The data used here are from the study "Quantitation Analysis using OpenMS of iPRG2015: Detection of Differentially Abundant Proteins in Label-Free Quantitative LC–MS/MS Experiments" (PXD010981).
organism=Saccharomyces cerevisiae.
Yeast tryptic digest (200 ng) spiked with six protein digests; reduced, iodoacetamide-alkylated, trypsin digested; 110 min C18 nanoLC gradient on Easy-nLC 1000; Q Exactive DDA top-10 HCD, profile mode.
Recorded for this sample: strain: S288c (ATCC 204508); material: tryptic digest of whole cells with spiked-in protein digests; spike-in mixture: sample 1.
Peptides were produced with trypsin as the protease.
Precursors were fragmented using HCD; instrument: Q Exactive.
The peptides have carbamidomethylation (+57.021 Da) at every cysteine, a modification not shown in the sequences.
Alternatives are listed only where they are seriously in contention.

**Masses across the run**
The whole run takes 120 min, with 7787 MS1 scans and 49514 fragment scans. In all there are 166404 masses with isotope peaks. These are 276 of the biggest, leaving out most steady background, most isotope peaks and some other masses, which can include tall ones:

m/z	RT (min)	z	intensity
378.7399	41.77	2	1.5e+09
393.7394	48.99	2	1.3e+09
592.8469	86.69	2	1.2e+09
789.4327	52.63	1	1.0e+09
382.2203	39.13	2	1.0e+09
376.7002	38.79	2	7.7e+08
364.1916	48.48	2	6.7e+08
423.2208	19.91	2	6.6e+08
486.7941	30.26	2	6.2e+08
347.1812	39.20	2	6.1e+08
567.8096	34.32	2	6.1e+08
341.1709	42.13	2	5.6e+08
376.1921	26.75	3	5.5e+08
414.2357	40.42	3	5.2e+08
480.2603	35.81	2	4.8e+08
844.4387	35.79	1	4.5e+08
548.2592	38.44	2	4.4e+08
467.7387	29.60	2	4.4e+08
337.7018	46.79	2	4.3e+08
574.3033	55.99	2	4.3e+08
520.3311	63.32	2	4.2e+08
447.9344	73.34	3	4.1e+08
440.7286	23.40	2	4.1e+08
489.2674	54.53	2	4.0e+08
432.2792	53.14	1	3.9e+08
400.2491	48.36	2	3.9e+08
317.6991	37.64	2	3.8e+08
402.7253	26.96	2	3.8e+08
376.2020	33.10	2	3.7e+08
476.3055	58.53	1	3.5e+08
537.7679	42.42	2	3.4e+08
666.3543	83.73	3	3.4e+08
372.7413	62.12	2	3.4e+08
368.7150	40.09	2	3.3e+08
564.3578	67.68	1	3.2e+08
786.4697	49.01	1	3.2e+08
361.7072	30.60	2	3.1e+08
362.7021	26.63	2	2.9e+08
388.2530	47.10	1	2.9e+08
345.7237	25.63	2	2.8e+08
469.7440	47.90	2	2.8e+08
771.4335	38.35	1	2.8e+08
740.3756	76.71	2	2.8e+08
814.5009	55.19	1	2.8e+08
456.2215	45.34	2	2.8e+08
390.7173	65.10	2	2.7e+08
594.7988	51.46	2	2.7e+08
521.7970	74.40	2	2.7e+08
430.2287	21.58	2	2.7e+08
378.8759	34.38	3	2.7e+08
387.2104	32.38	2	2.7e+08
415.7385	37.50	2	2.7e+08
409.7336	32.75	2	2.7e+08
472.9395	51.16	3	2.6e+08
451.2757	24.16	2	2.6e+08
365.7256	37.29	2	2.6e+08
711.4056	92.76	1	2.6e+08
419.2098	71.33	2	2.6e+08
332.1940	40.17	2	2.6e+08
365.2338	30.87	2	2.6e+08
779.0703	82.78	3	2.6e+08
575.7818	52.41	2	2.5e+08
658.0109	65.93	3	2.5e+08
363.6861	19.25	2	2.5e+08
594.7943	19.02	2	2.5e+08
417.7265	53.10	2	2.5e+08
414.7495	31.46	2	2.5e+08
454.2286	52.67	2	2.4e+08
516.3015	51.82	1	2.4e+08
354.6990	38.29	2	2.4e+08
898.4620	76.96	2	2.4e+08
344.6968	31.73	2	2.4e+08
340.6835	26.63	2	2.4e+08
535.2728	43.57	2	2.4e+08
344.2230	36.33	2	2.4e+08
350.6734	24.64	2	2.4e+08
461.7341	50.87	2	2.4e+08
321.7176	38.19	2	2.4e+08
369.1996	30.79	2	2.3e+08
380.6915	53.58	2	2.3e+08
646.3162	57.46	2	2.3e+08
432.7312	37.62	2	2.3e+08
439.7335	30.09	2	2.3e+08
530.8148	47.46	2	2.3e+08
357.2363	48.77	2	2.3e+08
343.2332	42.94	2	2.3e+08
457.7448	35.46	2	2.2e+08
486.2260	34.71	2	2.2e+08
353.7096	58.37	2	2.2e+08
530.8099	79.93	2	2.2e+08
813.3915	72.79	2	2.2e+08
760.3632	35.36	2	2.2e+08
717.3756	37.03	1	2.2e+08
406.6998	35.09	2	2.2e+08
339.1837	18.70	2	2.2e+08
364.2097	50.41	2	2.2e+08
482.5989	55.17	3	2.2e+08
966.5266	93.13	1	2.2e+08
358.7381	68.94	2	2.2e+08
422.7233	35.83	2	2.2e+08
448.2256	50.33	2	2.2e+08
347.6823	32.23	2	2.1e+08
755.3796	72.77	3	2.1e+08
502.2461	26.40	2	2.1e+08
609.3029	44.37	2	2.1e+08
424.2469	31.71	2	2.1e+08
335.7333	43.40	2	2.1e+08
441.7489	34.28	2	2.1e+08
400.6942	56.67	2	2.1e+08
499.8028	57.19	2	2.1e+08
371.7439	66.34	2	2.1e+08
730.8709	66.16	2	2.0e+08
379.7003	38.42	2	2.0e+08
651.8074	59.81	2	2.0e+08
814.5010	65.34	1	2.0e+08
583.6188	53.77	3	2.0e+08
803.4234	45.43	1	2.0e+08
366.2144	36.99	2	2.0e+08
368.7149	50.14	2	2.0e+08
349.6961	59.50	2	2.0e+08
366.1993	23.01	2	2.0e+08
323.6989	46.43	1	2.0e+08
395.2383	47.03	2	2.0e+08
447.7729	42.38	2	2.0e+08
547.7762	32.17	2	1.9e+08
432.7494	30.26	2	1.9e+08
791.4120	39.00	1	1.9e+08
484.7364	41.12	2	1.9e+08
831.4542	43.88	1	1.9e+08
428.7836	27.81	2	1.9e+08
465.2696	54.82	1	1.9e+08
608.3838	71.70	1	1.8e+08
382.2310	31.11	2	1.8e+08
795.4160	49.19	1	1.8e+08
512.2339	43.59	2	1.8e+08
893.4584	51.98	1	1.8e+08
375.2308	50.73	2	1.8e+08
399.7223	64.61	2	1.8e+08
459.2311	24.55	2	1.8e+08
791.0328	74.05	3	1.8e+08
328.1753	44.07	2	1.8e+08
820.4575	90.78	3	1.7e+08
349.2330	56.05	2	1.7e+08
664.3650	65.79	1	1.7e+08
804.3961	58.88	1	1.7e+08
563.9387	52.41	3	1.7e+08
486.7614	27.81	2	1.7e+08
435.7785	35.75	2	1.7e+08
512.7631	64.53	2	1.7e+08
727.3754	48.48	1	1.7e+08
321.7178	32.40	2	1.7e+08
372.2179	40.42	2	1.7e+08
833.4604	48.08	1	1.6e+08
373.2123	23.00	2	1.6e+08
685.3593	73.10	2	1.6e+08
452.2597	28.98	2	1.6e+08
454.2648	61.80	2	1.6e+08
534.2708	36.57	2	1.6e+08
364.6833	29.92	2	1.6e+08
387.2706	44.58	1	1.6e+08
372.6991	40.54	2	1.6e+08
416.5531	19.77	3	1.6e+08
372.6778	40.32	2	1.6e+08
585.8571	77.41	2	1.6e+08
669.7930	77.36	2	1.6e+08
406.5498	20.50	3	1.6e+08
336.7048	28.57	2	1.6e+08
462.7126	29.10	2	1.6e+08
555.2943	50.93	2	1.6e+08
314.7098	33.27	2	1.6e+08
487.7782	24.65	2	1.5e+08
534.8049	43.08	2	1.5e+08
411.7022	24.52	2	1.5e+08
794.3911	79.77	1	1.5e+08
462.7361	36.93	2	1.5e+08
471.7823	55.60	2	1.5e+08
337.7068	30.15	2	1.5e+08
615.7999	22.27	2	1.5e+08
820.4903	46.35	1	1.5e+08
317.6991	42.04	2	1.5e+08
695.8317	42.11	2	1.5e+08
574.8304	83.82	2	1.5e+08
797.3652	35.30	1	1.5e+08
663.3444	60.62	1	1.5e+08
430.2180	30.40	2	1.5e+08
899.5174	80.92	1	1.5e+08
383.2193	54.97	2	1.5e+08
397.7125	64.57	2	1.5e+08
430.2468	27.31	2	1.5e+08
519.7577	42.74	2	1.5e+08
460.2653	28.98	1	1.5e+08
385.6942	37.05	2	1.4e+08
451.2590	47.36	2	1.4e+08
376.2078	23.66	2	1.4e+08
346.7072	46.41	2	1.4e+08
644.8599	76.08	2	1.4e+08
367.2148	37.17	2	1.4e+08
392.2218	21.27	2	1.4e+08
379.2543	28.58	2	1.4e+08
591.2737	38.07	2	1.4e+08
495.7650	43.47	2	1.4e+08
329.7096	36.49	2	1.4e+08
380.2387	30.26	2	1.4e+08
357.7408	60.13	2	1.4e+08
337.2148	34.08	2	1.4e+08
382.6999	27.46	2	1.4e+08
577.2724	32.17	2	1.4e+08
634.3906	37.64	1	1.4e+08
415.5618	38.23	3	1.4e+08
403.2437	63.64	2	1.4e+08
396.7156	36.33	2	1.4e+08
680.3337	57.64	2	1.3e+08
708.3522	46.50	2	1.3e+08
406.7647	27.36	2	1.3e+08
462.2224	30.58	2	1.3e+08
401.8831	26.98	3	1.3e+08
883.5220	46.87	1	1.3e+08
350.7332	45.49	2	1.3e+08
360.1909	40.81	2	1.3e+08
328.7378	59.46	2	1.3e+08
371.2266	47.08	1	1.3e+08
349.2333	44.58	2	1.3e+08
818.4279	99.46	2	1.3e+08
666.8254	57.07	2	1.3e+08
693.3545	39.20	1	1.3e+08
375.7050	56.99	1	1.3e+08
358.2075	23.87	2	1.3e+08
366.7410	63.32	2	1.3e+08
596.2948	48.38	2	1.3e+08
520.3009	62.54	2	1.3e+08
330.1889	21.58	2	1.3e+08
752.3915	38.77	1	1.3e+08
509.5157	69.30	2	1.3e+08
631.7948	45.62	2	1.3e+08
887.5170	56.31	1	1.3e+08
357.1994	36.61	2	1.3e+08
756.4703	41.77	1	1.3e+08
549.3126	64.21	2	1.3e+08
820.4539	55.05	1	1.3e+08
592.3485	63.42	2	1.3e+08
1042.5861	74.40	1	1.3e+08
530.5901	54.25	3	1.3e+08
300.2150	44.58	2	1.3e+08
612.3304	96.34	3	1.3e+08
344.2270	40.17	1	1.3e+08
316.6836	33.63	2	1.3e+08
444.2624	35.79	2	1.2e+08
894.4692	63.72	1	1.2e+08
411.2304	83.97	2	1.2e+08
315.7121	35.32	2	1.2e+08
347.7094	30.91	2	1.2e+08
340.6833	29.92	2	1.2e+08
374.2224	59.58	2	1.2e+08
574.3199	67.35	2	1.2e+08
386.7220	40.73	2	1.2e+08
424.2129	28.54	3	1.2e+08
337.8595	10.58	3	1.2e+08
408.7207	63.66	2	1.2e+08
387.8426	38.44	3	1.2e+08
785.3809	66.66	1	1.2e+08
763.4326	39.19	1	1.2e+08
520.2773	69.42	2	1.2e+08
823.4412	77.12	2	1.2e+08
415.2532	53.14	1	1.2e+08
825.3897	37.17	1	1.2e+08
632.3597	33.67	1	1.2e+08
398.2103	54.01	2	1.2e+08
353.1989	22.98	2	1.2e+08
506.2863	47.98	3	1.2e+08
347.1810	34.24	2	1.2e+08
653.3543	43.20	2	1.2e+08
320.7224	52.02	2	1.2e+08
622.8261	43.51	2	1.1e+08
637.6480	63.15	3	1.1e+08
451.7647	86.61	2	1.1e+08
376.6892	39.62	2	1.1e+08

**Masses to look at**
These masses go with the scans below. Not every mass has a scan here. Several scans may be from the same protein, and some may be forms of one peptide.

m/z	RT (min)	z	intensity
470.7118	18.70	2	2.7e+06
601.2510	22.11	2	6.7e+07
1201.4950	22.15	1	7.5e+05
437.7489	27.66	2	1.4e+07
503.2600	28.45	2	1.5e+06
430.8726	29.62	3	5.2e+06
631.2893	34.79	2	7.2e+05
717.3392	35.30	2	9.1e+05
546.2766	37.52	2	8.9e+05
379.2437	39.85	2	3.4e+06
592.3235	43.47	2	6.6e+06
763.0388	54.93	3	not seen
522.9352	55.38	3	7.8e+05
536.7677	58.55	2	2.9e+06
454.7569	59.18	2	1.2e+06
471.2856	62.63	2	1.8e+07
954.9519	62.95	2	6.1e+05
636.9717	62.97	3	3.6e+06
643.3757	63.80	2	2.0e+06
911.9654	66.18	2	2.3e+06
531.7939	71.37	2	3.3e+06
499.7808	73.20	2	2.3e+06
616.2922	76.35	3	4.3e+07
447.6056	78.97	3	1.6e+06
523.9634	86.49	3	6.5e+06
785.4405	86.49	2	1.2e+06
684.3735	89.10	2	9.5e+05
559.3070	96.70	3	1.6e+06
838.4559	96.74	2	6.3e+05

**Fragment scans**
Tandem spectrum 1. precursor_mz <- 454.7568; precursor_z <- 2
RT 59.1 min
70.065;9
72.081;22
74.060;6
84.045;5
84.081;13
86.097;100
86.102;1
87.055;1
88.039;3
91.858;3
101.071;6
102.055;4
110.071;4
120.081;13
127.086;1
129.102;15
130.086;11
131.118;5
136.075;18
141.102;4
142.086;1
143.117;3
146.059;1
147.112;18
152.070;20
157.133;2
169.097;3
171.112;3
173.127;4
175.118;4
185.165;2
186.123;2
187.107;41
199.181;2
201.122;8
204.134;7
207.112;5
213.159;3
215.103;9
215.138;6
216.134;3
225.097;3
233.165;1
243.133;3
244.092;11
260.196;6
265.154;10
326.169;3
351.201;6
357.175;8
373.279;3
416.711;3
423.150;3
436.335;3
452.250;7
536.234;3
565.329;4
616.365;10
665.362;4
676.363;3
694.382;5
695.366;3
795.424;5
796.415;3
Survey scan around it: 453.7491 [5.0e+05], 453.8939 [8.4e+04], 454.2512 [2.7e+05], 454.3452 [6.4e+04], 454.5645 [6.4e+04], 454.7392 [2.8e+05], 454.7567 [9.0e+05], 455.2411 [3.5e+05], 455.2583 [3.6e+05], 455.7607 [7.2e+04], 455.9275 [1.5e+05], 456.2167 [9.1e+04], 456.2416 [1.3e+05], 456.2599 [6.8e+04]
Peak annotations:
- imm. L/I, 86.097
- y1, 147.112
- y1-H2O, 129.102
- imm. K-NH3, 84.081
- imm. F, 120.081
- y1-NH3, 130.086
- y4, 452.250
- b2, 215.138
- imm. T, 74.060
- y7, 795.424
- y6, 694.382
- imm. E-H2O, 84.045
- imm. E, 102.055
- y5, 565.329
- y2-H2O, 216.134
- y6-H2O, 676.363
- b3-H2O, 326.169
Rank 1: ITEIFASK [0.99]
From: Activatory protein CHA4 (CHA4, P43634)

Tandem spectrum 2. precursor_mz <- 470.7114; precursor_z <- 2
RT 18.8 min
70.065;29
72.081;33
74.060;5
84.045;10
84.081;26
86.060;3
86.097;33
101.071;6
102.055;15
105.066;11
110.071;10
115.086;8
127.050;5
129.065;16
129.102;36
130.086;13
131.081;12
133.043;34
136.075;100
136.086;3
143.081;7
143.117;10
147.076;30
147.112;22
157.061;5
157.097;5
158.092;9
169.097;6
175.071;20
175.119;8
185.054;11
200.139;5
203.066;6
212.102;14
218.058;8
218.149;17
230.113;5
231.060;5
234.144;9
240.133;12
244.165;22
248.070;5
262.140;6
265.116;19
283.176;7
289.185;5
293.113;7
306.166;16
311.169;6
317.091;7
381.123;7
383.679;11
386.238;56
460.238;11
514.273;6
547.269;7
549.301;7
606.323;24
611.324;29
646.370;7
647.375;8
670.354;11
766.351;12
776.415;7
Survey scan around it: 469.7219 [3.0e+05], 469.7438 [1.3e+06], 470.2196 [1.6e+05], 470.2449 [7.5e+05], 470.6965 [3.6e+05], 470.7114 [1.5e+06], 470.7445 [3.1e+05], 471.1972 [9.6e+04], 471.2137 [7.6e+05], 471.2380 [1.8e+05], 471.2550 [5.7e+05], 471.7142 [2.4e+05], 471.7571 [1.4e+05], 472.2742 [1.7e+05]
Peak annotations:
- imm. Y, 136.075
- y4, 386.238
- y1-H2O, 129.102
- imm. C(cam), 133.043
- a2, 147.076
- imm. P, 70.065
- imm. K-NH3, 84.081
- y6, 606.323
- y1, 147.112
- b2, 175.071
- y2, 218.149
- y1-NH3, 130.086
- int(PAA), 240.133
- y7, 766.351
- y7²⁺, 383.679
- int(CGY), 381.123
- y5, 549.301
- b3-H2O, 317.091
- y3, 289.185
- b2-H2O, 157.061
- y2-H2O, 200.139
Rank 1: SSCGYPAAK [0.99]
From: Large ribosomal subunit protein eL37A (RPL37A, P49166)

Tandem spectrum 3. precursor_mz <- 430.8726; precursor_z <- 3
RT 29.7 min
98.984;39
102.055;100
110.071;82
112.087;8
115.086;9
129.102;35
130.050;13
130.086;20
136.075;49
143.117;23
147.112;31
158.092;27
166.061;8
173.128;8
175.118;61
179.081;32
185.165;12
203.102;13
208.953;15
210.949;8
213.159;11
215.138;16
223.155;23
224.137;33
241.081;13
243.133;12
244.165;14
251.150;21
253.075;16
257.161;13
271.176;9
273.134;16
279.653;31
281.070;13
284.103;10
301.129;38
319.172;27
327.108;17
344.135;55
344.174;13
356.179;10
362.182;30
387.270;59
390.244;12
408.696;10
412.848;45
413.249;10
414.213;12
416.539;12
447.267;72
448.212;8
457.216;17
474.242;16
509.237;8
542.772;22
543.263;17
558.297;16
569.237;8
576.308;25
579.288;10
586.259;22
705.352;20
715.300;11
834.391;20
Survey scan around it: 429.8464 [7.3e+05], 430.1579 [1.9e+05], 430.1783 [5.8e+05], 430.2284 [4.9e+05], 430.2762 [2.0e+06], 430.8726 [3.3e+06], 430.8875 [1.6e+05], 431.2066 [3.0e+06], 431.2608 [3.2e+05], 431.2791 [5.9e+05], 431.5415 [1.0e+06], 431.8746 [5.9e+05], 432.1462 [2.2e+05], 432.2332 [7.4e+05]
Peak annotations:
- imm. E, 102.055
- imm. H, 110.071
- y4, 447.267
- b2, 344.135
- imm. Y, 136.075
- y1-H2O, 129.102
- y4²⁺, 224.137
- a1, 179.081
- y1, 147.112
- y5-H2O²⁺, 279.653
- y9³⁺, 362.182
- y5, 576.308
- int(HI-CO), 223.155
- y9²⁺, 542.772
- b4, 586.259
- int(HI), 251.150
- y6, 705.352
- y1-NH3, 130.086
- y7, 834.391
- b3, 457.216
- int(IE-CO), 215.138
- y8²⁺, 474.242
- y5-H2O, 558.297
- y6-H2O²⁺, 344.174
- y3, 390.244
- int(IE), 243.133
- b5, 715.300
- y7-H2O²⁺, 408.696
- imm. R-NH3, 112.087
- int(HIEE), 509.237
Rank 1: (carb)-YHIEEEGSRK [0.85]
From: Phosphoglycerate kinase (PGK1, P00560)

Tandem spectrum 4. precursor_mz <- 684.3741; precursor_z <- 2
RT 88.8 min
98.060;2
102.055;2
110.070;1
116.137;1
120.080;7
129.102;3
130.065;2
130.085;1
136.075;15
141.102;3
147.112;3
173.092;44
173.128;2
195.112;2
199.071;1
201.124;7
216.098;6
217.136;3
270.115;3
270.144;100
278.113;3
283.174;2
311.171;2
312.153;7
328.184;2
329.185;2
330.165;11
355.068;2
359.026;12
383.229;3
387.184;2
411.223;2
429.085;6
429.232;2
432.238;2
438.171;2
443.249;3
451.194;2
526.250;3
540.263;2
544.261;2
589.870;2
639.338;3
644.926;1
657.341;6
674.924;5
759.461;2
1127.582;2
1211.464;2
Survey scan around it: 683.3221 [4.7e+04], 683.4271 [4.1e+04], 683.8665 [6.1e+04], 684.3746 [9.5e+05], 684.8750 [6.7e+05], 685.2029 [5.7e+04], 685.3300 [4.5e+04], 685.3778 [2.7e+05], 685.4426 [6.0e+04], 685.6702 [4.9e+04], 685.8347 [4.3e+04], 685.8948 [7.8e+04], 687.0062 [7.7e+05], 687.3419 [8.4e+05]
Peak annotations:
- y3, 270.144
- y2, 173.092
- b3, 330.165
- b3-H2O, 312.153
- b2, 201.124
- b6, 657.341
- int(SQ), 216.098
- b6-H2O, 639.338
- b4, 443.249
- y4, 383.229
- int(SEIV), 429.232
- imm. E, 102.055
- a2, 173.128
- int(IVD), 328.184
- int(PP), 195.112
Rank 1: ISEIVDISQLPPG [0.99]
From: Acetolactate synthase small subunit, mitochondrial (ILV6, P25605)

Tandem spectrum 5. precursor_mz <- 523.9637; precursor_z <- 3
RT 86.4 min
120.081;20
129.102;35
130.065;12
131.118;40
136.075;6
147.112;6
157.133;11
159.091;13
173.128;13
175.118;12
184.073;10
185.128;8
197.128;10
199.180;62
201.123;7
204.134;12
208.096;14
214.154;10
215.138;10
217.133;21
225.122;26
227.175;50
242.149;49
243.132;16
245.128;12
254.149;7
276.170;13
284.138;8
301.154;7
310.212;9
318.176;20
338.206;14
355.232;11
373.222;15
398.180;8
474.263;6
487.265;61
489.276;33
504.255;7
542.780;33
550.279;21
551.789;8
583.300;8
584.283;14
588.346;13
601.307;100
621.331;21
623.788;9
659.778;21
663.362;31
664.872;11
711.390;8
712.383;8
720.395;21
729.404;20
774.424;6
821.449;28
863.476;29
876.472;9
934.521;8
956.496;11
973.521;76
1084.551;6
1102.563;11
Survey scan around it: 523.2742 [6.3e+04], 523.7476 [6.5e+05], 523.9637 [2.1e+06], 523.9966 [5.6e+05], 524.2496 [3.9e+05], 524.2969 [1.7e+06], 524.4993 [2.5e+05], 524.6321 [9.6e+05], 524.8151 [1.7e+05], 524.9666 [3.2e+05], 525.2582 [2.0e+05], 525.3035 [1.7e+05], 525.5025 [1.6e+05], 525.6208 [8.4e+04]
Peak annotations:
- y5, 601.307
- y8, 973.521
- int(LL-CO), 199.180
- y8²⁺, 487.265
- int(LL), 227.175
- b2, 242.149
- y1-H2O, 129.102
- y9-H2O²⁺, 542.780
- b2-NH3, 225.122
- int(PF-CO), 217.133
- y6, 729.404
- imm. F, 120.081
- y3, 318.176
- int(LE), 243.132
- int(PFK), 373.222
- y5-NH3, 584.283
- b3-NH3, 338.206
- int(FK), 276.170
- imm. W, 159.091
- y2, 204.134
- int(PF), 245.128
- b3, 355.232
- y8-NH3, 956.496
- y9, 1102.563
- y11²⁺, 664.872
- a2, 214.154
- int(LE-CO), 215.138
- y7, 876.472
- y9²⁺, 551.789
- int(PWN), 398.180
- int(PW), 284.138
- b12²⁺, 712.383
- y5²⁺, 301.154
- y4, 504.255
- y9-H2O, 1084.551
- y1, 147.112
Rank 1: LQLLEPFKPWNGK [0.99]
From: Homocitrate dehydratase, mitochondrial (ACO2, P39533)

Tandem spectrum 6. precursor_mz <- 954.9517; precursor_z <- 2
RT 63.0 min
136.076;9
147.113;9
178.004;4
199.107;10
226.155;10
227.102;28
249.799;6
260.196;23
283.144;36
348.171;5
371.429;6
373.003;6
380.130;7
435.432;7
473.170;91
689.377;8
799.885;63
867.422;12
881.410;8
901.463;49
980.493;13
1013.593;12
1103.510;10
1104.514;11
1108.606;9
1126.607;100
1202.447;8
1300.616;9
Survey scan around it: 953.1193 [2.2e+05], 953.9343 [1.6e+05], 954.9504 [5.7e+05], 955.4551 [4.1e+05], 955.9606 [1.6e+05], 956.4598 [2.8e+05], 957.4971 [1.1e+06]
Peak annotations:
- y10, 1126.607
- int(PEMD), 473.170
- y14²⁺, 799.885
- y8, 901.463
- a2, 283.144
- int(PE), 227.102
- y2, 260.196
- int(PK), 226.155
- int(PE-CO), 199.107
- y10-H2O, 1108.606
- imm. Y, 136.076
- y1, 147.113
- y15²⁺, 881.410
- y6, 689.377
Rank 1: FYPEMDPKPDSNVEIK [0.90]
From: Homocitrate dehydratase, mitochondrial (ACO2, P39533)

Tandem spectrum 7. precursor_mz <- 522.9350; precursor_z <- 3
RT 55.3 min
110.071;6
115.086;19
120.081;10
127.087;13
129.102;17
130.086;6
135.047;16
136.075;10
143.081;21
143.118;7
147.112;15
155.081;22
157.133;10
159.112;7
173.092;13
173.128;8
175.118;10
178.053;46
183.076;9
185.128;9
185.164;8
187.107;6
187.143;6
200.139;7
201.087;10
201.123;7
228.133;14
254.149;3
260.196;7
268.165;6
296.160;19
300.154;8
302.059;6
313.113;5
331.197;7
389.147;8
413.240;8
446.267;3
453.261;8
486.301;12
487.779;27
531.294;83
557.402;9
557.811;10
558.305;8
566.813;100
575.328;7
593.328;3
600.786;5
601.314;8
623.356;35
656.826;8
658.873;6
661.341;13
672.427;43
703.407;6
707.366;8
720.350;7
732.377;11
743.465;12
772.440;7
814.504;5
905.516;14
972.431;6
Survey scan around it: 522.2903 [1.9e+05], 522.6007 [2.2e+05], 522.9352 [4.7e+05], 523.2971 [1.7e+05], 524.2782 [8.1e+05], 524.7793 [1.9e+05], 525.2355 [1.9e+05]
Peak annotations:
- b2, 155.081
- y1-H2O, 129.102
- y1, 147.112
- a2, 127.087
- y12²⁺, 656.826
- y7, 720.350
- imm. H, 110.071
- y9, 972.431
- y1-NH3, 130.086
- b3, 254.149
Rank 1: GPVLNIDHSLNGSDK selected as M+1 [0.75]
From: Ubiquitin carboxyl-terminal hydrolase 13 (UBP13, P38187), if the peptide is right

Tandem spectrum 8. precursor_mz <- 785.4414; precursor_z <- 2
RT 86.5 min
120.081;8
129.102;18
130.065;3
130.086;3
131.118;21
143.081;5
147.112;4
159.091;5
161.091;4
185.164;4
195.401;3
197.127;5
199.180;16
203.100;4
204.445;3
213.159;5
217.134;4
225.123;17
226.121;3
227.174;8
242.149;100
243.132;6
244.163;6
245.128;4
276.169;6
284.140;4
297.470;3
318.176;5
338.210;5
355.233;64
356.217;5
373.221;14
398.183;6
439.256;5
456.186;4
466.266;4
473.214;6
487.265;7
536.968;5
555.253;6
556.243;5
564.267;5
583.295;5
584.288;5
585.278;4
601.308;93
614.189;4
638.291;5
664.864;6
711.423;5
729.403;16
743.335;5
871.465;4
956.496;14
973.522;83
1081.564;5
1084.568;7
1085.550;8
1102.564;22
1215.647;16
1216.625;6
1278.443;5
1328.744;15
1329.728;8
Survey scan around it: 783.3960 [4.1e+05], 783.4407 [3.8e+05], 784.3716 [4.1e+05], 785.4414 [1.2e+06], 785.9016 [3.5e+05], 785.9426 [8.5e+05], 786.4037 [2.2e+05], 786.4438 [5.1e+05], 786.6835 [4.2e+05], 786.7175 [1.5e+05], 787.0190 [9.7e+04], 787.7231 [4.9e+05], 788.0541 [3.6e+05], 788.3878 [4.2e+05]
Same neutral mass as scan 5, at another charge and at about the same time. Shared peaks include scan 5's y1, y3, y5, y6, y8, y8²⁺, y9 and y11²⁺.
Peak annotations:
- b2, 242.149
- y5, 601.308
- y8, 973.522
- b3, 355.233
- y9, 1102.564
- y1-H2O, 129.102
- b2-NH3, 225.123
- y10, 1215.647
- int(LL-CO), 199.180
- y6, 729.403
- y11, 1328.744
- int(PFK), 373.221
- y8-NH3, 956.496
- imm. F, 120.081
- int(LL), 227.174
- y8²⁺, 487.265
- y11²⁺, 664.864
- int(PWN), 398.183
- int(FK), 276.169
- int(LE), 243.132
- imm. W, 159.091
- int(LLE), 356.217
- y3, 318.176
- b3-NH3, 338.210
- int(PW), 284.140
- int(PF-CO), 217.134
- int(PF), 245.128
- y1, 147.112
- y1-NH3, 130.086
Rank 1: LQLLEPFKPWNGK [0.99]
From: Homocitrate dehydratase, mitochondrial (ACO2, P39533)

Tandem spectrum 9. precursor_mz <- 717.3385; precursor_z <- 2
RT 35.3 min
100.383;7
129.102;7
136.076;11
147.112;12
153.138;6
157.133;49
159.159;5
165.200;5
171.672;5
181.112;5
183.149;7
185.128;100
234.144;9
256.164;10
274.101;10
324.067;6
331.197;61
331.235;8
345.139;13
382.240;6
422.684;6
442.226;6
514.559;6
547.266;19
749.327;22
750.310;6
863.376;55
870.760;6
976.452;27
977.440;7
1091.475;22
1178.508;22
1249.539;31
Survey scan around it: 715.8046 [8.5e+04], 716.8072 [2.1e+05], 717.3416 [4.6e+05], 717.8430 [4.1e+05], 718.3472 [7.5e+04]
Peak annotations:
- b2, 185.128
- y3, 331.197
- y8, 863.376
- a2, 157.133
- y12, 1249.539
- y9, 976.452
- y11, 1178.508
- y10, 1091.475
- y7, 749.327
- y5, 547.266
- int(AASD), 345.139
- y1, 147.112
- int(ASD), 274.101
- b3, 256.164
- y2, 234.144
- y1-H2O, 129.102
- y4-H2O, 442.226
Rank 1: IAASDINSDSEPSK [0.99]
From: Ubiquitin carboxyl-terminal hydrolase 13 (UBP13, P38187)

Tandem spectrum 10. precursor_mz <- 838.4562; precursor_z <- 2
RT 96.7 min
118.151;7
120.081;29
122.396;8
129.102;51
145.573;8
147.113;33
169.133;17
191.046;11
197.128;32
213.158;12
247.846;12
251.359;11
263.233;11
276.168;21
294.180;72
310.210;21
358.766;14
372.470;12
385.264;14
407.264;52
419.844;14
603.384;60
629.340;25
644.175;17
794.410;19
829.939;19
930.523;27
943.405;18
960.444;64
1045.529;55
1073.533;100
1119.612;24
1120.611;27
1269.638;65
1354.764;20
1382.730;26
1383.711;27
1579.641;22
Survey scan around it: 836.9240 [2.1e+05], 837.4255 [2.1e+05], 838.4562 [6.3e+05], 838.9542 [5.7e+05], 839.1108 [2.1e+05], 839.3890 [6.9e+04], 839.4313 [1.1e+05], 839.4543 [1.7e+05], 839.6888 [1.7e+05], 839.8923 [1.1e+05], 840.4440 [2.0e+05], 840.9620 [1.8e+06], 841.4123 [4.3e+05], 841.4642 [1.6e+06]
Peak annotations:
- b9, 1073.533
- y2, 294.180
- b11, 1269.638
- b8, 960.444
- y5, 603.384
- a9, 1045.529
- y3, 407.264
- y1-H2O, 129.102
- y1, 147.113
- int(PV), 197.128
- imm. F, 120.081
- b12, 1382.730
- b5, 629.340
- y2-H2O, 276.168
- int(IPV), 310.210
- parent-NH3²⁺, 829.939
- b8-NH3, 943.405
- int(PV-CO), 169.133
- int(VL), 213.158
Rank 1: RLPFDDESIPVLFK [0.90]
From: Carbon catabolite-derepressing protein kinase (SNF1, P06782)

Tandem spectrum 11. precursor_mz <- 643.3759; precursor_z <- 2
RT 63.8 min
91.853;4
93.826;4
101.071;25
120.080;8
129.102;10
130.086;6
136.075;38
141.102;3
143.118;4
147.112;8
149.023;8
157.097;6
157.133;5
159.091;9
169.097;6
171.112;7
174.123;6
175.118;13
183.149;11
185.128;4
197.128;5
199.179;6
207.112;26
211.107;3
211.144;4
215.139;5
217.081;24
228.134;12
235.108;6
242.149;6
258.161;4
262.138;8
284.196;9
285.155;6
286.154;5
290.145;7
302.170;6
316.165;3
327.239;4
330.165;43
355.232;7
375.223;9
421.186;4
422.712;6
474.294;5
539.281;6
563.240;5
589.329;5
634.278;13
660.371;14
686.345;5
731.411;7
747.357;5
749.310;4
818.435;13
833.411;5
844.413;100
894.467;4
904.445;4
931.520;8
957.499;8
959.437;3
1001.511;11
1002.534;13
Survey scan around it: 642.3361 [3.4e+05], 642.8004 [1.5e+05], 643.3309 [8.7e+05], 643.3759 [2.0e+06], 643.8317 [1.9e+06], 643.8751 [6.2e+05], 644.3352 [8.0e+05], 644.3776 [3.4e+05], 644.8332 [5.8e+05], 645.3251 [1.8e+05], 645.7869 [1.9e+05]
Peak annotations:
- imm. Q, 101.071
- y7, 818.435
- y1-H2O, 129.102
- b3, 284.196
- y8, 931.520
- y1, 147.112
- b2, 171.112
- b4, 355.232
- y1-NH3, 130.086
- y5, 589.329
- a2, 143.118
- a4, 327.239
Rank 1: IGIALTQTNNIK [0.90]
From: Chromatin structure-remodeling complex protein RSC58 (RSC58, Q07979)
Another precursor seems to contribute: TDIIPIASGEDR, charge 2, m/z 643.83; its peaks: y1 175.118, b2 217.081, y2 290.145, b3 330.165, y5 563.240, y6 634.278, y7 747.357, y8 844.413, y9 957.499

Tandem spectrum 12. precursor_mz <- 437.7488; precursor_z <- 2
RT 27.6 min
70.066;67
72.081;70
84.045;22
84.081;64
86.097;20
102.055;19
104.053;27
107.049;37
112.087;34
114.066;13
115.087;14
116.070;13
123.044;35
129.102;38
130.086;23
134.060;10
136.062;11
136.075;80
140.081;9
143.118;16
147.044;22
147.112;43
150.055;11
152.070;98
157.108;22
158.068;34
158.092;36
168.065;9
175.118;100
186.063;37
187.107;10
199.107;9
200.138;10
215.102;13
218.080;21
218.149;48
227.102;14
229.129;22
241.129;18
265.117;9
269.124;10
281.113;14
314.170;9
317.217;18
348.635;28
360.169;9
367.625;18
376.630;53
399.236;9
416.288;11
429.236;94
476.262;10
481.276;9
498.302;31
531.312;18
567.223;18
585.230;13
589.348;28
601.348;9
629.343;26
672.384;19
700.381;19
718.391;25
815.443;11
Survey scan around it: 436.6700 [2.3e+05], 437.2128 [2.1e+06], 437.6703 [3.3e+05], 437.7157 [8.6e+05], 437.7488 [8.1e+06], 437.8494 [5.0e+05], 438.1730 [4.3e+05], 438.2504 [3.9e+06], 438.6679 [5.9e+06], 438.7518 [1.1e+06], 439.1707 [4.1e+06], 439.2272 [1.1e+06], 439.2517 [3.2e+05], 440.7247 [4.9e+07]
Peak annotations:
- y1, 175.118
- parent-NH3²⁺, 429.236
- imm. V, 72.081
- y1-NH3, 158.092
- imm. R-NH3, 112.087
- b4, 498.302
- y5, 589.348
- imm. M, 104.053
- b5, 629.343
- y6, 718.391
- y1-H2O, 157.108
- imm. E-H2O, 84.045
- y2-NH3, 229.129
- imm. L/I, 86.097
- a6, 672.384
- b6, 700.381
- imm. E, 102.055
- y4, 476.262
- b2-NH3, 269.124
- b4-NH3, 481.276
- b3, 399.236
- y3-NH3, 360.169
- a5, 601.348
Rank 1: RELVMAR [0.99]
From: Acetolactate synthase small subunit, mitochondrial (ILV6, P25605)

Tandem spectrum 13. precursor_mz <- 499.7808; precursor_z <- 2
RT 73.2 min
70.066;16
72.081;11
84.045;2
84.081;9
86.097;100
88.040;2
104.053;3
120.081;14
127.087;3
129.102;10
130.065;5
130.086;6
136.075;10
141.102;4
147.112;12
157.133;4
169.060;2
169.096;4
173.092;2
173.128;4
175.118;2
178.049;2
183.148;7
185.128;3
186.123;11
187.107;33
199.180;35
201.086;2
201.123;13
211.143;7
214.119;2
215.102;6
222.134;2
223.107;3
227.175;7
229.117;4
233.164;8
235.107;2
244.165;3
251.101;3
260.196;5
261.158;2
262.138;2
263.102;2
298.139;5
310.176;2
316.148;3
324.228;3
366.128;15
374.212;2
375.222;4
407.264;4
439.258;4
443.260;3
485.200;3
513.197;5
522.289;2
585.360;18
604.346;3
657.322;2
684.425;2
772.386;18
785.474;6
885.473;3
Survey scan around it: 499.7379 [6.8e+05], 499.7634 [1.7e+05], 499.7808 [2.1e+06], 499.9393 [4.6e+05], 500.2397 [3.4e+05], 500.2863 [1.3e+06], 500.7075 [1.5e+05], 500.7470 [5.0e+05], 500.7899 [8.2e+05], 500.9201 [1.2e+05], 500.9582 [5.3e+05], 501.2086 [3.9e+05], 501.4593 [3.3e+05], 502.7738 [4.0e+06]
Peak annotations:
- imm. L/I, 86.097
- a2, 199.180
- y6, 772.386
- int(SYD), 366.128
- imm. F, 120.081
- int(IS), 201.123
- y1, 147.112
- imm. Y, 136.075
- y1-H2O, 129.102
- imm. K-NH3, 84.081
- int(FI-CO), 233.164
- b2, 227.175
- y1-NH3, 130.086
- int(SYDF), 513.197
- y2, 260.196
- y3, 407.264
- int(IS-CO), 173.128
- int(SY-CO), 223.107
- y7, 885.473
- int(SY), 251.101
- int(FI), 261.158
- imm. D, 88.040
- int(DF), 263.102
- int(DF-CO), 235.107
- y4, 522.289
Rank 1: IISYDFIK [0.99]
From: Chromatin structure-remodeling complex protein RSC58 (RSC58, Q07979)
Another precursor seems to contribute: DVTVPLLDK, charge 2, m/z 500.29; its peaks: b2 215.102, y2 262.138, b3 316.148, y3 375.222, y5 585.360, y6 684.425, y7 785.474

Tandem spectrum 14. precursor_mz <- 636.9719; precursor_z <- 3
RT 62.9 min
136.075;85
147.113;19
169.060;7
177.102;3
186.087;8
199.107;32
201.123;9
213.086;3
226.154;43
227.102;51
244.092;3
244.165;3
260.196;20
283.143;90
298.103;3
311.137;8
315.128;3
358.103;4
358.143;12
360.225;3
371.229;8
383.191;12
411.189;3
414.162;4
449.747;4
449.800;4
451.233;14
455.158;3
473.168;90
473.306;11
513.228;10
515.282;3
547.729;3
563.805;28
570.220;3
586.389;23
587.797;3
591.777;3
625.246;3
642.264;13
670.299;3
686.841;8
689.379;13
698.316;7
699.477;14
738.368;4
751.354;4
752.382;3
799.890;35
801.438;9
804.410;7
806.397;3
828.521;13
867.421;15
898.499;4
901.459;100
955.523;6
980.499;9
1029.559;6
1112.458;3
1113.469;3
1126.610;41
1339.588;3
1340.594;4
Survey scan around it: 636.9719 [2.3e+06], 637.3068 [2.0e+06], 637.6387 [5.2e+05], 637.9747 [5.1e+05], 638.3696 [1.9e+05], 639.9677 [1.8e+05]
Same neutral mass as scan 6, at another charge and at about the same time. Recurring here: scan 6's y1, y2, y6, y8, y10 and y14²⁺.
Peak annotations:
- y8, 901.459
- a2, 283.143
- int(PEMD), 473.168
- imm. Y, 136.075
- int(PE), 227.102
- int(PK), 226.154
- y10, 1126.610
- y14²⁺, 799.890
- int(PE-CO), 199.107
- y10²⁺, 563.805
- y2, 260.196
- y1, 147.113
- y8²⁺, 451.233
- y6, 689.379
- int(PEM), 358.143
- int(PDSNV), 513.228
- b2, 311.137
- y3-H2O, 371.229
- y12²⁺, 686.841
- int(PEMDPK), 698.316
- y7, 804.410
- y9, 1029.559
- y13²⁺, 751.354
- int(PDSN), 414.162
- int(PEMDP), 570.220
- y9²⁺, 515.282
- int(DP), 213.086
Rank 1: FYPEMDPKPDSNVEIK [0.99]
From: Homocitrate dehydratase, mitochondrial (ACO2, P39533)

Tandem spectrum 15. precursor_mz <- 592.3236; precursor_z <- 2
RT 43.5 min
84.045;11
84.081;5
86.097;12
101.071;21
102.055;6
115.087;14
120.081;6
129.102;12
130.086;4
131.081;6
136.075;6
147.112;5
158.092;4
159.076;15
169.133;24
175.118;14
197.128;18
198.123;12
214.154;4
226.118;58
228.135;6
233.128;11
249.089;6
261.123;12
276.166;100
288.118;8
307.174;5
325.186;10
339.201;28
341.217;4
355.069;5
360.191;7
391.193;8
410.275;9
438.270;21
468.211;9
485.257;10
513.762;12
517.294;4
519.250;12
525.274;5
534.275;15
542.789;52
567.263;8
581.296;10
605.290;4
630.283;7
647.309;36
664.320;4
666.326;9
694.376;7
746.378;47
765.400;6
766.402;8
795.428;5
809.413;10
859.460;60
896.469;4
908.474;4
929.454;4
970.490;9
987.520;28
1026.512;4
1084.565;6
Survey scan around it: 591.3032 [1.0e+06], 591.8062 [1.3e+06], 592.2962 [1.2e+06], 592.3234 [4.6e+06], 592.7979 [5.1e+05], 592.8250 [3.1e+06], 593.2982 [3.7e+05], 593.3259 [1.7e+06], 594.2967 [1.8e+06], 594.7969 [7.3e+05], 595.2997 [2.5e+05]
Peak annotations:
- y2, 276.166
- y7, 859.460
- int(PQ), 226.118
- y9²⁺, 542.789
- y6, 746.378
- y5, 647.309
- int(PQL), 339.201
- y8, 987.520
- a2, 169.133
- b4, 438.270
- imm. Q, 101.071
- b2, 197.128
- y9-NH3²⁺, 534.275
- y1, 175.118
- y4, 519.250
- imm. L/I, 86.097
- int(PQ-CO), 198.123
- imm. Q-NH3, 84.045
- y8-H2O²⁺, 485.257
- b3, 325.186
- a4, 410.275
- y8-NH3, 970.490
- y3, 391.193
- y5-NH3, 630.283
- int(VQ), 228.135
- y9, 1084.565
- b3-H2O, 307.174
- y1-NH3, 158.092
- int(QLV), 341.217
- b8, 908.474
Rank 1: VPQLVQQDTR [0.99]
From: Enolase-phosphatase E1 (UTR4, P32626)

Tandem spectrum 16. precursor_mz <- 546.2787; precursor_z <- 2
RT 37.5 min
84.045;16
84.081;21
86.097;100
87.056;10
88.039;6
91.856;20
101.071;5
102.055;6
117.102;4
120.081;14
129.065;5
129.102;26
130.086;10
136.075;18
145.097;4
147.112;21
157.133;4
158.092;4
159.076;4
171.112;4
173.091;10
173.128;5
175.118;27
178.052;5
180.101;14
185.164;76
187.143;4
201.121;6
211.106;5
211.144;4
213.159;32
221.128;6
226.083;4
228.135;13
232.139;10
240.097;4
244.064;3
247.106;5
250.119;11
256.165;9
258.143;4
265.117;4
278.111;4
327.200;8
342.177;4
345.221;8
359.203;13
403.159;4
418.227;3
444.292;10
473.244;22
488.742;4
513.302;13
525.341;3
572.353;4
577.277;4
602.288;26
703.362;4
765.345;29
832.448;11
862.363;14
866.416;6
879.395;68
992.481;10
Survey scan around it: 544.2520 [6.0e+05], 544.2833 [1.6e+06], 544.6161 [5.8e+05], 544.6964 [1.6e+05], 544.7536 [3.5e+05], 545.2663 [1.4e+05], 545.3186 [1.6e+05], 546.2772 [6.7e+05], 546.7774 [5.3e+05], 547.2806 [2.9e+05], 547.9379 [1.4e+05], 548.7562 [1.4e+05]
Peak annotations:
- imm. L/I, 86.097
- a2, 185.164
- y7, 879.395
- b2, 213.159
- y6, 765.345
- y1, 175.118
- y5, 602.288
- y4, 473.244
- imm. Y, 136.075
- imm. E-H2O, 84.045
- y7-NH3, 862.363
- y3, 359.203
- int(LN), 228.135
- int(NY-CO), 250.119
- imm. N, 87.056
- y8, 992.481
- b3, 327.200
- imm. E, 102.055
- y3-NH3, 342.177
- int(NY), 278.111
- y1-NH3, 158.092
Rank 1: VLNYENPSR [0.99]
From: Ubiquitin carboxyl-terminal hydrolase 13 (UBP13, P38187)

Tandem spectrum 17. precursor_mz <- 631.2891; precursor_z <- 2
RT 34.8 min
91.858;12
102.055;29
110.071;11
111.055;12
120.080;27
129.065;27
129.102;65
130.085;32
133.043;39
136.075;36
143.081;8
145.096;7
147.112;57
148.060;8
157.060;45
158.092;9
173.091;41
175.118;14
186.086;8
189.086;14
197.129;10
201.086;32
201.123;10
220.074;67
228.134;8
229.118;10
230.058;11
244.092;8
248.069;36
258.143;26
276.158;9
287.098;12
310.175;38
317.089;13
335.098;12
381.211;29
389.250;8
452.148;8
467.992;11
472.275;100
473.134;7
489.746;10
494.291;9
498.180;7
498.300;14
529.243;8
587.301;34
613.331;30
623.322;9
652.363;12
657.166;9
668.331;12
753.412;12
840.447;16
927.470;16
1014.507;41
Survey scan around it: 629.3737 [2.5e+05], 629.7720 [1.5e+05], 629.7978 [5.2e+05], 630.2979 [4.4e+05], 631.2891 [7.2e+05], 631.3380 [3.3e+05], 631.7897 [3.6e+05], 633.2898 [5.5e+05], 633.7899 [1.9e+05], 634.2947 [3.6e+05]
Peak annotations:
- a2, 220.074
- y1-H2O, 129.102
- y1, 147.112
- y10, 1014.507
- a1, 133.043
- y2, 310.175
- imm. Y, 136.075
- b2, 248.069
- y1-NH3, 130.085
- y3, 381.211
- y9, 927.470
- y8, 840.447
- b3-H2O, 317.089
- b3, 335.098
- y7, 753.412
- y6, 652.363
- b2-H2O, 230.058
- y4, 494.291
Rank 1: CSSSSTSALAYK [0.99]
From: Acetolactate synthase small subunit, mitochondrial (ILV6, P25605)

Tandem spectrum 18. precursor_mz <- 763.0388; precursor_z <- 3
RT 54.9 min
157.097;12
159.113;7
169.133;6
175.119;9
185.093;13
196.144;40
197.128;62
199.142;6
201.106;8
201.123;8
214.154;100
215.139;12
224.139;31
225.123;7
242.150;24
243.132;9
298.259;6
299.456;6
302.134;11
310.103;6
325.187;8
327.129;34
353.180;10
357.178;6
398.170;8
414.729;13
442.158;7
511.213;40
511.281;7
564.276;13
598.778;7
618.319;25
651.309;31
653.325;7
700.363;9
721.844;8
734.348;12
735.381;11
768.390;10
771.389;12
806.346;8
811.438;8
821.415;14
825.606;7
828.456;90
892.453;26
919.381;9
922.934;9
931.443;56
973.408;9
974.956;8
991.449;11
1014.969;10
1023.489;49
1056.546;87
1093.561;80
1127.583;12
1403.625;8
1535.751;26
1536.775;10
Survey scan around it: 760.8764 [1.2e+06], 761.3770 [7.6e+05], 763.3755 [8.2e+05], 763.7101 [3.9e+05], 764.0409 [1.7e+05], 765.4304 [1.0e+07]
Peak annotations:
- a2, 214.154
- y7, 828.456
- y9, 1056.546
- y17²⁺, 931.443
- y19²⁺, 1023.489
- int(PSPND), 511.213
- int(PND), 327.129
- b2-H2O, 224.139
- y14, 1535.751
- y5, 618.319
- b2, 242.150
- y7²⁺, 414.729
- int(PS), 185.093
- y10, 1127.583
- b7-H2O, 734.348
- int(PS-CO), 157.097
- y14²⁺, 768.390
- y19-NH3²⁺, 1014.969
- y17-NH3²⁺, 922.934
- y7-NH3, 811.438
- y18²⁺, 974.956
- int(PIN), 325.187
- b2-NH3, 225.123
Rank 1: QLPSPNDPSHSAPMPINQTQK [0.90]
From: AP-1-like transcription factor YAP1 (YAP1, P19880)

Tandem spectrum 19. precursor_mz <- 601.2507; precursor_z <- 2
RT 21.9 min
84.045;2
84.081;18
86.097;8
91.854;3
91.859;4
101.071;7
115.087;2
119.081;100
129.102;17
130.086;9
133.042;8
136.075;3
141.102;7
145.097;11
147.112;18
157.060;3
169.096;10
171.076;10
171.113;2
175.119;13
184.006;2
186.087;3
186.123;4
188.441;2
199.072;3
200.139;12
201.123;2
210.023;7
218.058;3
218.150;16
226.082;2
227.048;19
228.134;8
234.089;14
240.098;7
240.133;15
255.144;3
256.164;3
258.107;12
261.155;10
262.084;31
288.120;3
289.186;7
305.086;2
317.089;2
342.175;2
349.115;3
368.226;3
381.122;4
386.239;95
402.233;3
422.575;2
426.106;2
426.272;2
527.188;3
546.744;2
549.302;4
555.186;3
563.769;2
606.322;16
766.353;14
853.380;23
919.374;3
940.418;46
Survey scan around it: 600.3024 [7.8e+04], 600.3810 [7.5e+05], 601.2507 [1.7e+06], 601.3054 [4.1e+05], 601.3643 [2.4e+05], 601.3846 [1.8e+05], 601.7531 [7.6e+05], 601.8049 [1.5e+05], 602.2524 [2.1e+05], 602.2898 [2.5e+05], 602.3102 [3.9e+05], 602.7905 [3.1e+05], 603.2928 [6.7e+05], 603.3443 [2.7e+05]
Against scan 2, this peptide measures about 261.08 Da heavier. Recurring here: scan 2's y1, y2, y3, y4, y5, y6 and y7.
Peak annotations:
- y4, 386.239
- y9, 940.418
- b2, 262.084
- y8, 853.380
- y1, 147.112
- imm. K-NH3, 84.081
- y1-H2O, 129.102
- y2, 218.150
- y6, 606.322
- int(PAA), 240.133
- a2, 234.089
- y7, 766.353
- y2-H2O, 200.139
- int(PA), 169.096
- y1-NH3, 130.086
- imm. C(cam), 133.042
- y3, 289.186
- int(PA-CO), 141.102
- int(CGY), 381.122
- y5, 549.302
- imm. Y, 136.075
- b3, 349.115
- y4-H2O, 368.226
- int(CG), 218.058
- y2-NH3, 201.123
Rank 1: TCSSCGYPAAK [0.99]
From: Large ribosomal subunit protein eL37A (RPL37A, P49166)

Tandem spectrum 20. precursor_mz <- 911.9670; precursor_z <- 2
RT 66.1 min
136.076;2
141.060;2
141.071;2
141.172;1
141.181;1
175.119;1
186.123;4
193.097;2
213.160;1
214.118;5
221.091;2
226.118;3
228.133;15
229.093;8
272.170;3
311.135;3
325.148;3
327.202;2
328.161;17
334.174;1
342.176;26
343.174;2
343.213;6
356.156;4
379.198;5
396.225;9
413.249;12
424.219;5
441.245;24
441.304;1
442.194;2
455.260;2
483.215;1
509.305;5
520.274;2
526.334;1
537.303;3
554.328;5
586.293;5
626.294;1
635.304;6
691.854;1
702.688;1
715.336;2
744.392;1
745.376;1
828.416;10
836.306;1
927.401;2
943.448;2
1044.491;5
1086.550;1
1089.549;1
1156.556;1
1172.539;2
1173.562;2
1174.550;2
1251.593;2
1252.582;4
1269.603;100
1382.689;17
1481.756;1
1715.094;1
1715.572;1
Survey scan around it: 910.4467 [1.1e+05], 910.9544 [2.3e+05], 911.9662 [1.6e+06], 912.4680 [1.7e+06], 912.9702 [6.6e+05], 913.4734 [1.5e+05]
Peak annotations:
- y11, 1269.603
- b3, 342.176
- b4, 441.245
- y12, 1382.689
- int(NNV), 328.161
- b2, 228.133
- a4, 413.249
- y7, 828.416
- int(NN), 229.093
- y11²⁺, 635.304
- y9, 1044.491
- b4-NH3, 424.219
- y5, 586.293
- b5, 554.328
- int(NV), 214.118
- y11-NH3, 1252.582
- int(NV-CO), 186.123
- b5-NH3, 537.303
- y2, 272.170
- int(PQ), 226.118
- b3-NH3, 325.148
- y11-H2O, 1251.593
- y10, 1172.539
- y6, 715.336
- int(PQTD), 442.194
- int(NVL), 327.202
- y8, 943.448
- y12²⁺, 691.854
- a5, 526.334
- y11-H2O²⁺, 626.294
- y13, 1481.756
- int(VL), 213.160
- y1, 175.119
Rank 1: INNVLPQTDIENEAPR [0.99]
From: Chromatin structure-remodeling complex protein RSC58 (RSC58, Q07979)

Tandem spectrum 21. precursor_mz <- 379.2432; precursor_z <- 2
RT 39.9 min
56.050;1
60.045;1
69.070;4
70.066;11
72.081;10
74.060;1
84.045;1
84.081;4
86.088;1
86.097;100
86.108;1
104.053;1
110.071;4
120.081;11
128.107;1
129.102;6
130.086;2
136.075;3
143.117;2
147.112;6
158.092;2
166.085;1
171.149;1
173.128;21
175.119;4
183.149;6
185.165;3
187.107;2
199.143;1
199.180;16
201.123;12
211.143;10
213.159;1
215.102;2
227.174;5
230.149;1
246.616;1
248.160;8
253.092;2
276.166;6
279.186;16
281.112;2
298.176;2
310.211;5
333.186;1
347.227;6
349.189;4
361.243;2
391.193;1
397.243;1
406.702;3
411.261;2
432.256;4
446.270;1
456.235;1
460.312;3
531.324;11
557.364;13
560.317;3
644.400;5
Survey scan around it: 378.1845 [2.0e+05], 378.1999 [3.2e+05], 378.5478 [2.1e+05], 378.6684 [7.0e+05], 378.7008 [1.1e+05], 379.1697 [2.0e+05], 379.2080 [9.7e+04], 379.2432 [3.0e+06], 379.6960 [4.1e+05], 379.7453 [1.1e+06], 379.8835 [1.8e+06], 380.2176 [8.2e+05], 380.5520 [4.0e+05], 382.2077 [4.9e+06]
Peak annotations:
- imm. L/I, 86.097
- a2, 173.128
- y5²⁺, 279.186
- y5, 557.364
- b2, 201.123
- imm. P, 70.066
- int(PL), 211.143
- imm. V, 72.081
- y2, 248.160
- int(PL-CO), 183.149
- y1-H2O, 129.102
- y3, 347.227
- y1, 147.112
- y6, 644.400
- int(PLV), 310.211
- imm. K-NH3, 84.081
- int(LV-CO), 185.165
- y4, 460.312
- y1-NH3, 130.086
- b3, 298.176
- b4, 411.261
- y2-H2O, 230.149
- int(SPLV), 397.243
- imm. T, 74.060
- int(LV), 213.159
- imm. S, 60.045
Rank 1: ISPLVTK [0.99]
From: Carbon catabolite-derepressing protein kinase (SNF1, P06782)

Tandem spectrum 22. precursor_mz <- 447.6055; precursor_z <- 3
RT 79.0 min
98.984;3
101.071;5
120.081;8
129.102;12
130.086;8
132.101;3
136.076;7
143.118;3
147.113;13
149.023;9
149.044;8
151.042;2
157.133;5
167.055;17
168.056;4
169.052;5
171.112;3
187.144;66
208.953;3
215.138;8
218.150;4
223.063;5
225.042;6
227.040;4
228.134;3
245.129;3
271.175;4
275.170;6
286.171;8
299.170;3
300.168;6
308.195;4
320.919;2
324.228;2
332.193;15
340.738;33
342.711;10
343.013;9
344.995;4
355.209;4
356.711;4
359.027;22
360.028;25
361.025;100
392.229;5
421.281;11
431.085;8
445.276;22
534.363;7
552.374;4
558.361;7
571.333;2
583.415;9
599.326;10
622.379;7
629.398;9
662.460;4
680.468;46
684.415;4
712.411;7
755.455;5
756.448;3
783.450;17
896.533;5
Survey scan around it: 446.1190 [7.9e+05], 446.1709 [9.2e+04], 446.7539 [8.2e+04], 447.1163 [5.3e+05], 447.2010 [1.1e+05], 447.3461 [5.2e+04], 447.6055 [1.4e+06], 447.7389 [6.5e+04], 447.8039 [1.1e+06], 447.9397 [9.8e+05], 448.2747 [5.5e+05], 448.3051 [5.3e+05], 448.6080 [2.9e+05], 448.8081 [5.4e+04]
Peak annotations:
- y5, 445.276
- b7, 783.450
- y4, 332.193
- y1, 147.113
- y1-H2O, 129.102
- b5, 599.326
- y7, 629.398
- y1-NH3, 130.086
- imm. F, 120.081
- y6, 558.361
- b6, 712.411
- y12²⁺, 622.379
- y3, 275.170
- b5²⁺, 300.168
- b7²⁺, 392.229
- a7, 755.455
- b8, 896.533
- y2, 218.150
- a6, 684.415
- b6²⁺, 356.711
- b3, 355.209
- a2, 171.112
- int(LGG), 228.134
- int(LGGA), 299.170
- a5, 571.333
Rank 1: PTRPFLAILGGAK [0.99]
From: Phosphoglycerate kinase (PGK1, P00560)

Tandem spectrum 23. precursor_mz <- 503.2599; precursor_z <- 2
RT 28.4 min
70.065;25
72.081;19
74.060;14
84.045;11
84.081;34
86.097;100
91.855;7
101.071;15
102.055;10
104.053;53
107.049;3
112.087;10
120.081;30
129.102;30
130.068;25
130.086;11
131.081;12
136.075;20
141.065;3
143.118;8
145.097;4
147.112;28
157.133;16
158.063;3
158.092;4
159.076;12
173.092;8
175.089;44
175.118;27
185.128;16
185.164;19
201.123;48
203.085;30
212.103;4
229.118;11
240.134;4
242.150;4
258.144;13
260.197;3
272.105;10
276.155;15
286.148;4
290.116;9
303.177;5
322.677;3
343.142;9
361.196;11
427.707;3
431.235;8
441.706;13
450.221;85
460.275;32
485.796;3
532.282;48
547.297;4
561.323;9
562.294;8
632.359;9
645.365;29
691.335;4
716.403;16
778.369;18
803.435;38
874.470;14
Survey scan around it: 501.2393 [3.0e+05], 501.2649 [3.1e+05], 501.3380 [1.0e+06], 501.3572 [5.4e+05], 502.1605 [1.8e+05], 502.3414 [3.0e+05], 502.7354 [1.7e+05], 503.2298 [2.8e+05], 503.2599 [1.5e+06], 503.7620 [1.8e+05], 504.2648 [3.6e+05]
Peak annotations:
- imm. L/I, 86.097
- imm. M, 104.053
- y4, 532.282
- a2, 175.089
- y7, 803.435
- b2, 203.085
- y5, 645.365
- y1, 175.118
- y6, 716.403
- imm. Q, 101.071
- y8, 874.470
- imm. T, 74.060
- imm. Q-NH3, 84.045
- b3-H2O, 272.105
- imm. R-NH3, 112.087
- b3, 290.116
- b4-H2O, 343.142
- y3, 431.235
- y2, 303.177
- y2-NH3, 286.148
- y1-NH3, 158.092
Rank 1: MASAITQQR [0.99]
From: Carbon catabolite-derepressing protein kinase (SNF1, P06782)

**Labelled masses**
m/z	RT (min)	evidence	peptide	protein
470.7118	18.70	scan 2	SSCGYPAAK	RPL37A
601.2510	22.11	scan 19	TCSSCGYPAAK	RPL37A
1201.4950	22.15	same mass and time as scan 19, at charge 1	TCSSCGYPAAK	RPL37A
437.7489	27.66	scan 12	RELVMAR	ILV6
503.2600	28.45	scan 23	MASAITQQR	SNF1
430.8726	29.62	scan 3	(carb)-YHIEEEGSRK	PGK1
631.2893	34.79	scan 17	CSSSSTSALAYK	ILV6
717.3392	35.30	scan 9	IAASDINSDSEPSK	UBP13
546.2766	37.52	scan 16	VLNYENPSR	UBP13
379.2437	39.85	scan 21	ISPLVTK	SNF1
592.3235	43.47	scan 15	VPQLVQQDTR	UTR4
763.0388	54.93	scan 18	QLPSPNDPSHSAPMPINQTQK	YAP1
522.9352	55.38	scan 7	GPVLNIDHSLNGSDK selected as M+1 (uncertain)	UBP13, if the peptide is right
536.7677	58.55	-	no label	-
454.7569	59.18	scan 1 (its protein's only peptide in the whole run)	ITEIFASK	CHA4 (rests on one peptide)
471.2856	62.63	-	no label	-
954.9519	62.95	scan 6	FYPEMDPKPDSNVEIK	ACO2
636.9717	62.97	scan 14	FYPEMDPKPDSNVEIK	ACO2
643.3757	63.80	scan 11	IGIALTQTNNIK	RSC58
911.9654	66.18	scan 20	INNVLPQTDIENEAPR	RSC58
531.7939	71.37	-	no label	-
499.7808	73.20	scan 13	IISYDFIK	RSC58
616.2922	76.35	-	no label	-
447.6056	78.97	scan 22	PTRPFLAILGGAK	PGK1
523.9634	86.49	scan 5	LQLLEPFKPWNGK	ACO2
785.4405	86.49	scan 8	LQLLEPFKPWNGK	ACO2
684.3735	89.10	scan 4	ISEIVDISQLPPG	ILV6
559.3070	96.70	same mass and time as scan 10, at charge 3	RLPFDDESIPVLFK	SNF1
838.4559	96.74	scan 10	RLPFDDESIPVLFK	SNF1

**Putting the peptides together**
- Scans 2 and 19: 2 peptides of Large ribosomal subunit protein eL37A (RPL37A, P49166). These scans cover residues 33-43 of its 88 residues.
- Scans 3 and 22: 2 peptides of Phosphoglycerate kinase (PGK1, P00560). These scans cover residues 123-132 and 202-214 of its 416 residues.
- Scans 4, 12 and 17: 3 peptides of Acetolactate synthase small subunit, mitochondrial (ILV6, P25605). These scans cover residues 24-35, 159-165 and 297-309 of its 309 residues.
- Scans 5, 6, 8 and 14: 2 peptides of Homocitrate dehydratase, mitochondrial (ACO2, P39533). These scans cover residues 546-561 and 569-581 of its 789 residues.
- Scans 9 and 16: 2 peptides of Ubiquitin carboxyl-terminal hydrolase 13 (UBP13, P38187). These scans cover residues 315-323 and 456-469 of its 747 residues. Scan 7 may belong here too.
- Scans 10, 21 and 23: 3 peptides of Carbon catabolite-derepressing protein kinase (SNF1, P06782). These scans cover residues 249-262, 441-449 and 493-499 of its 633 residues.
- Scans 11, 13 and 20: 3 peptides of Chromatin structure-remodeling complex protein RSC58 (RSC58, Q07979). These scans cover residues 138-149, 175-182 and 228-243 of its 502 residues.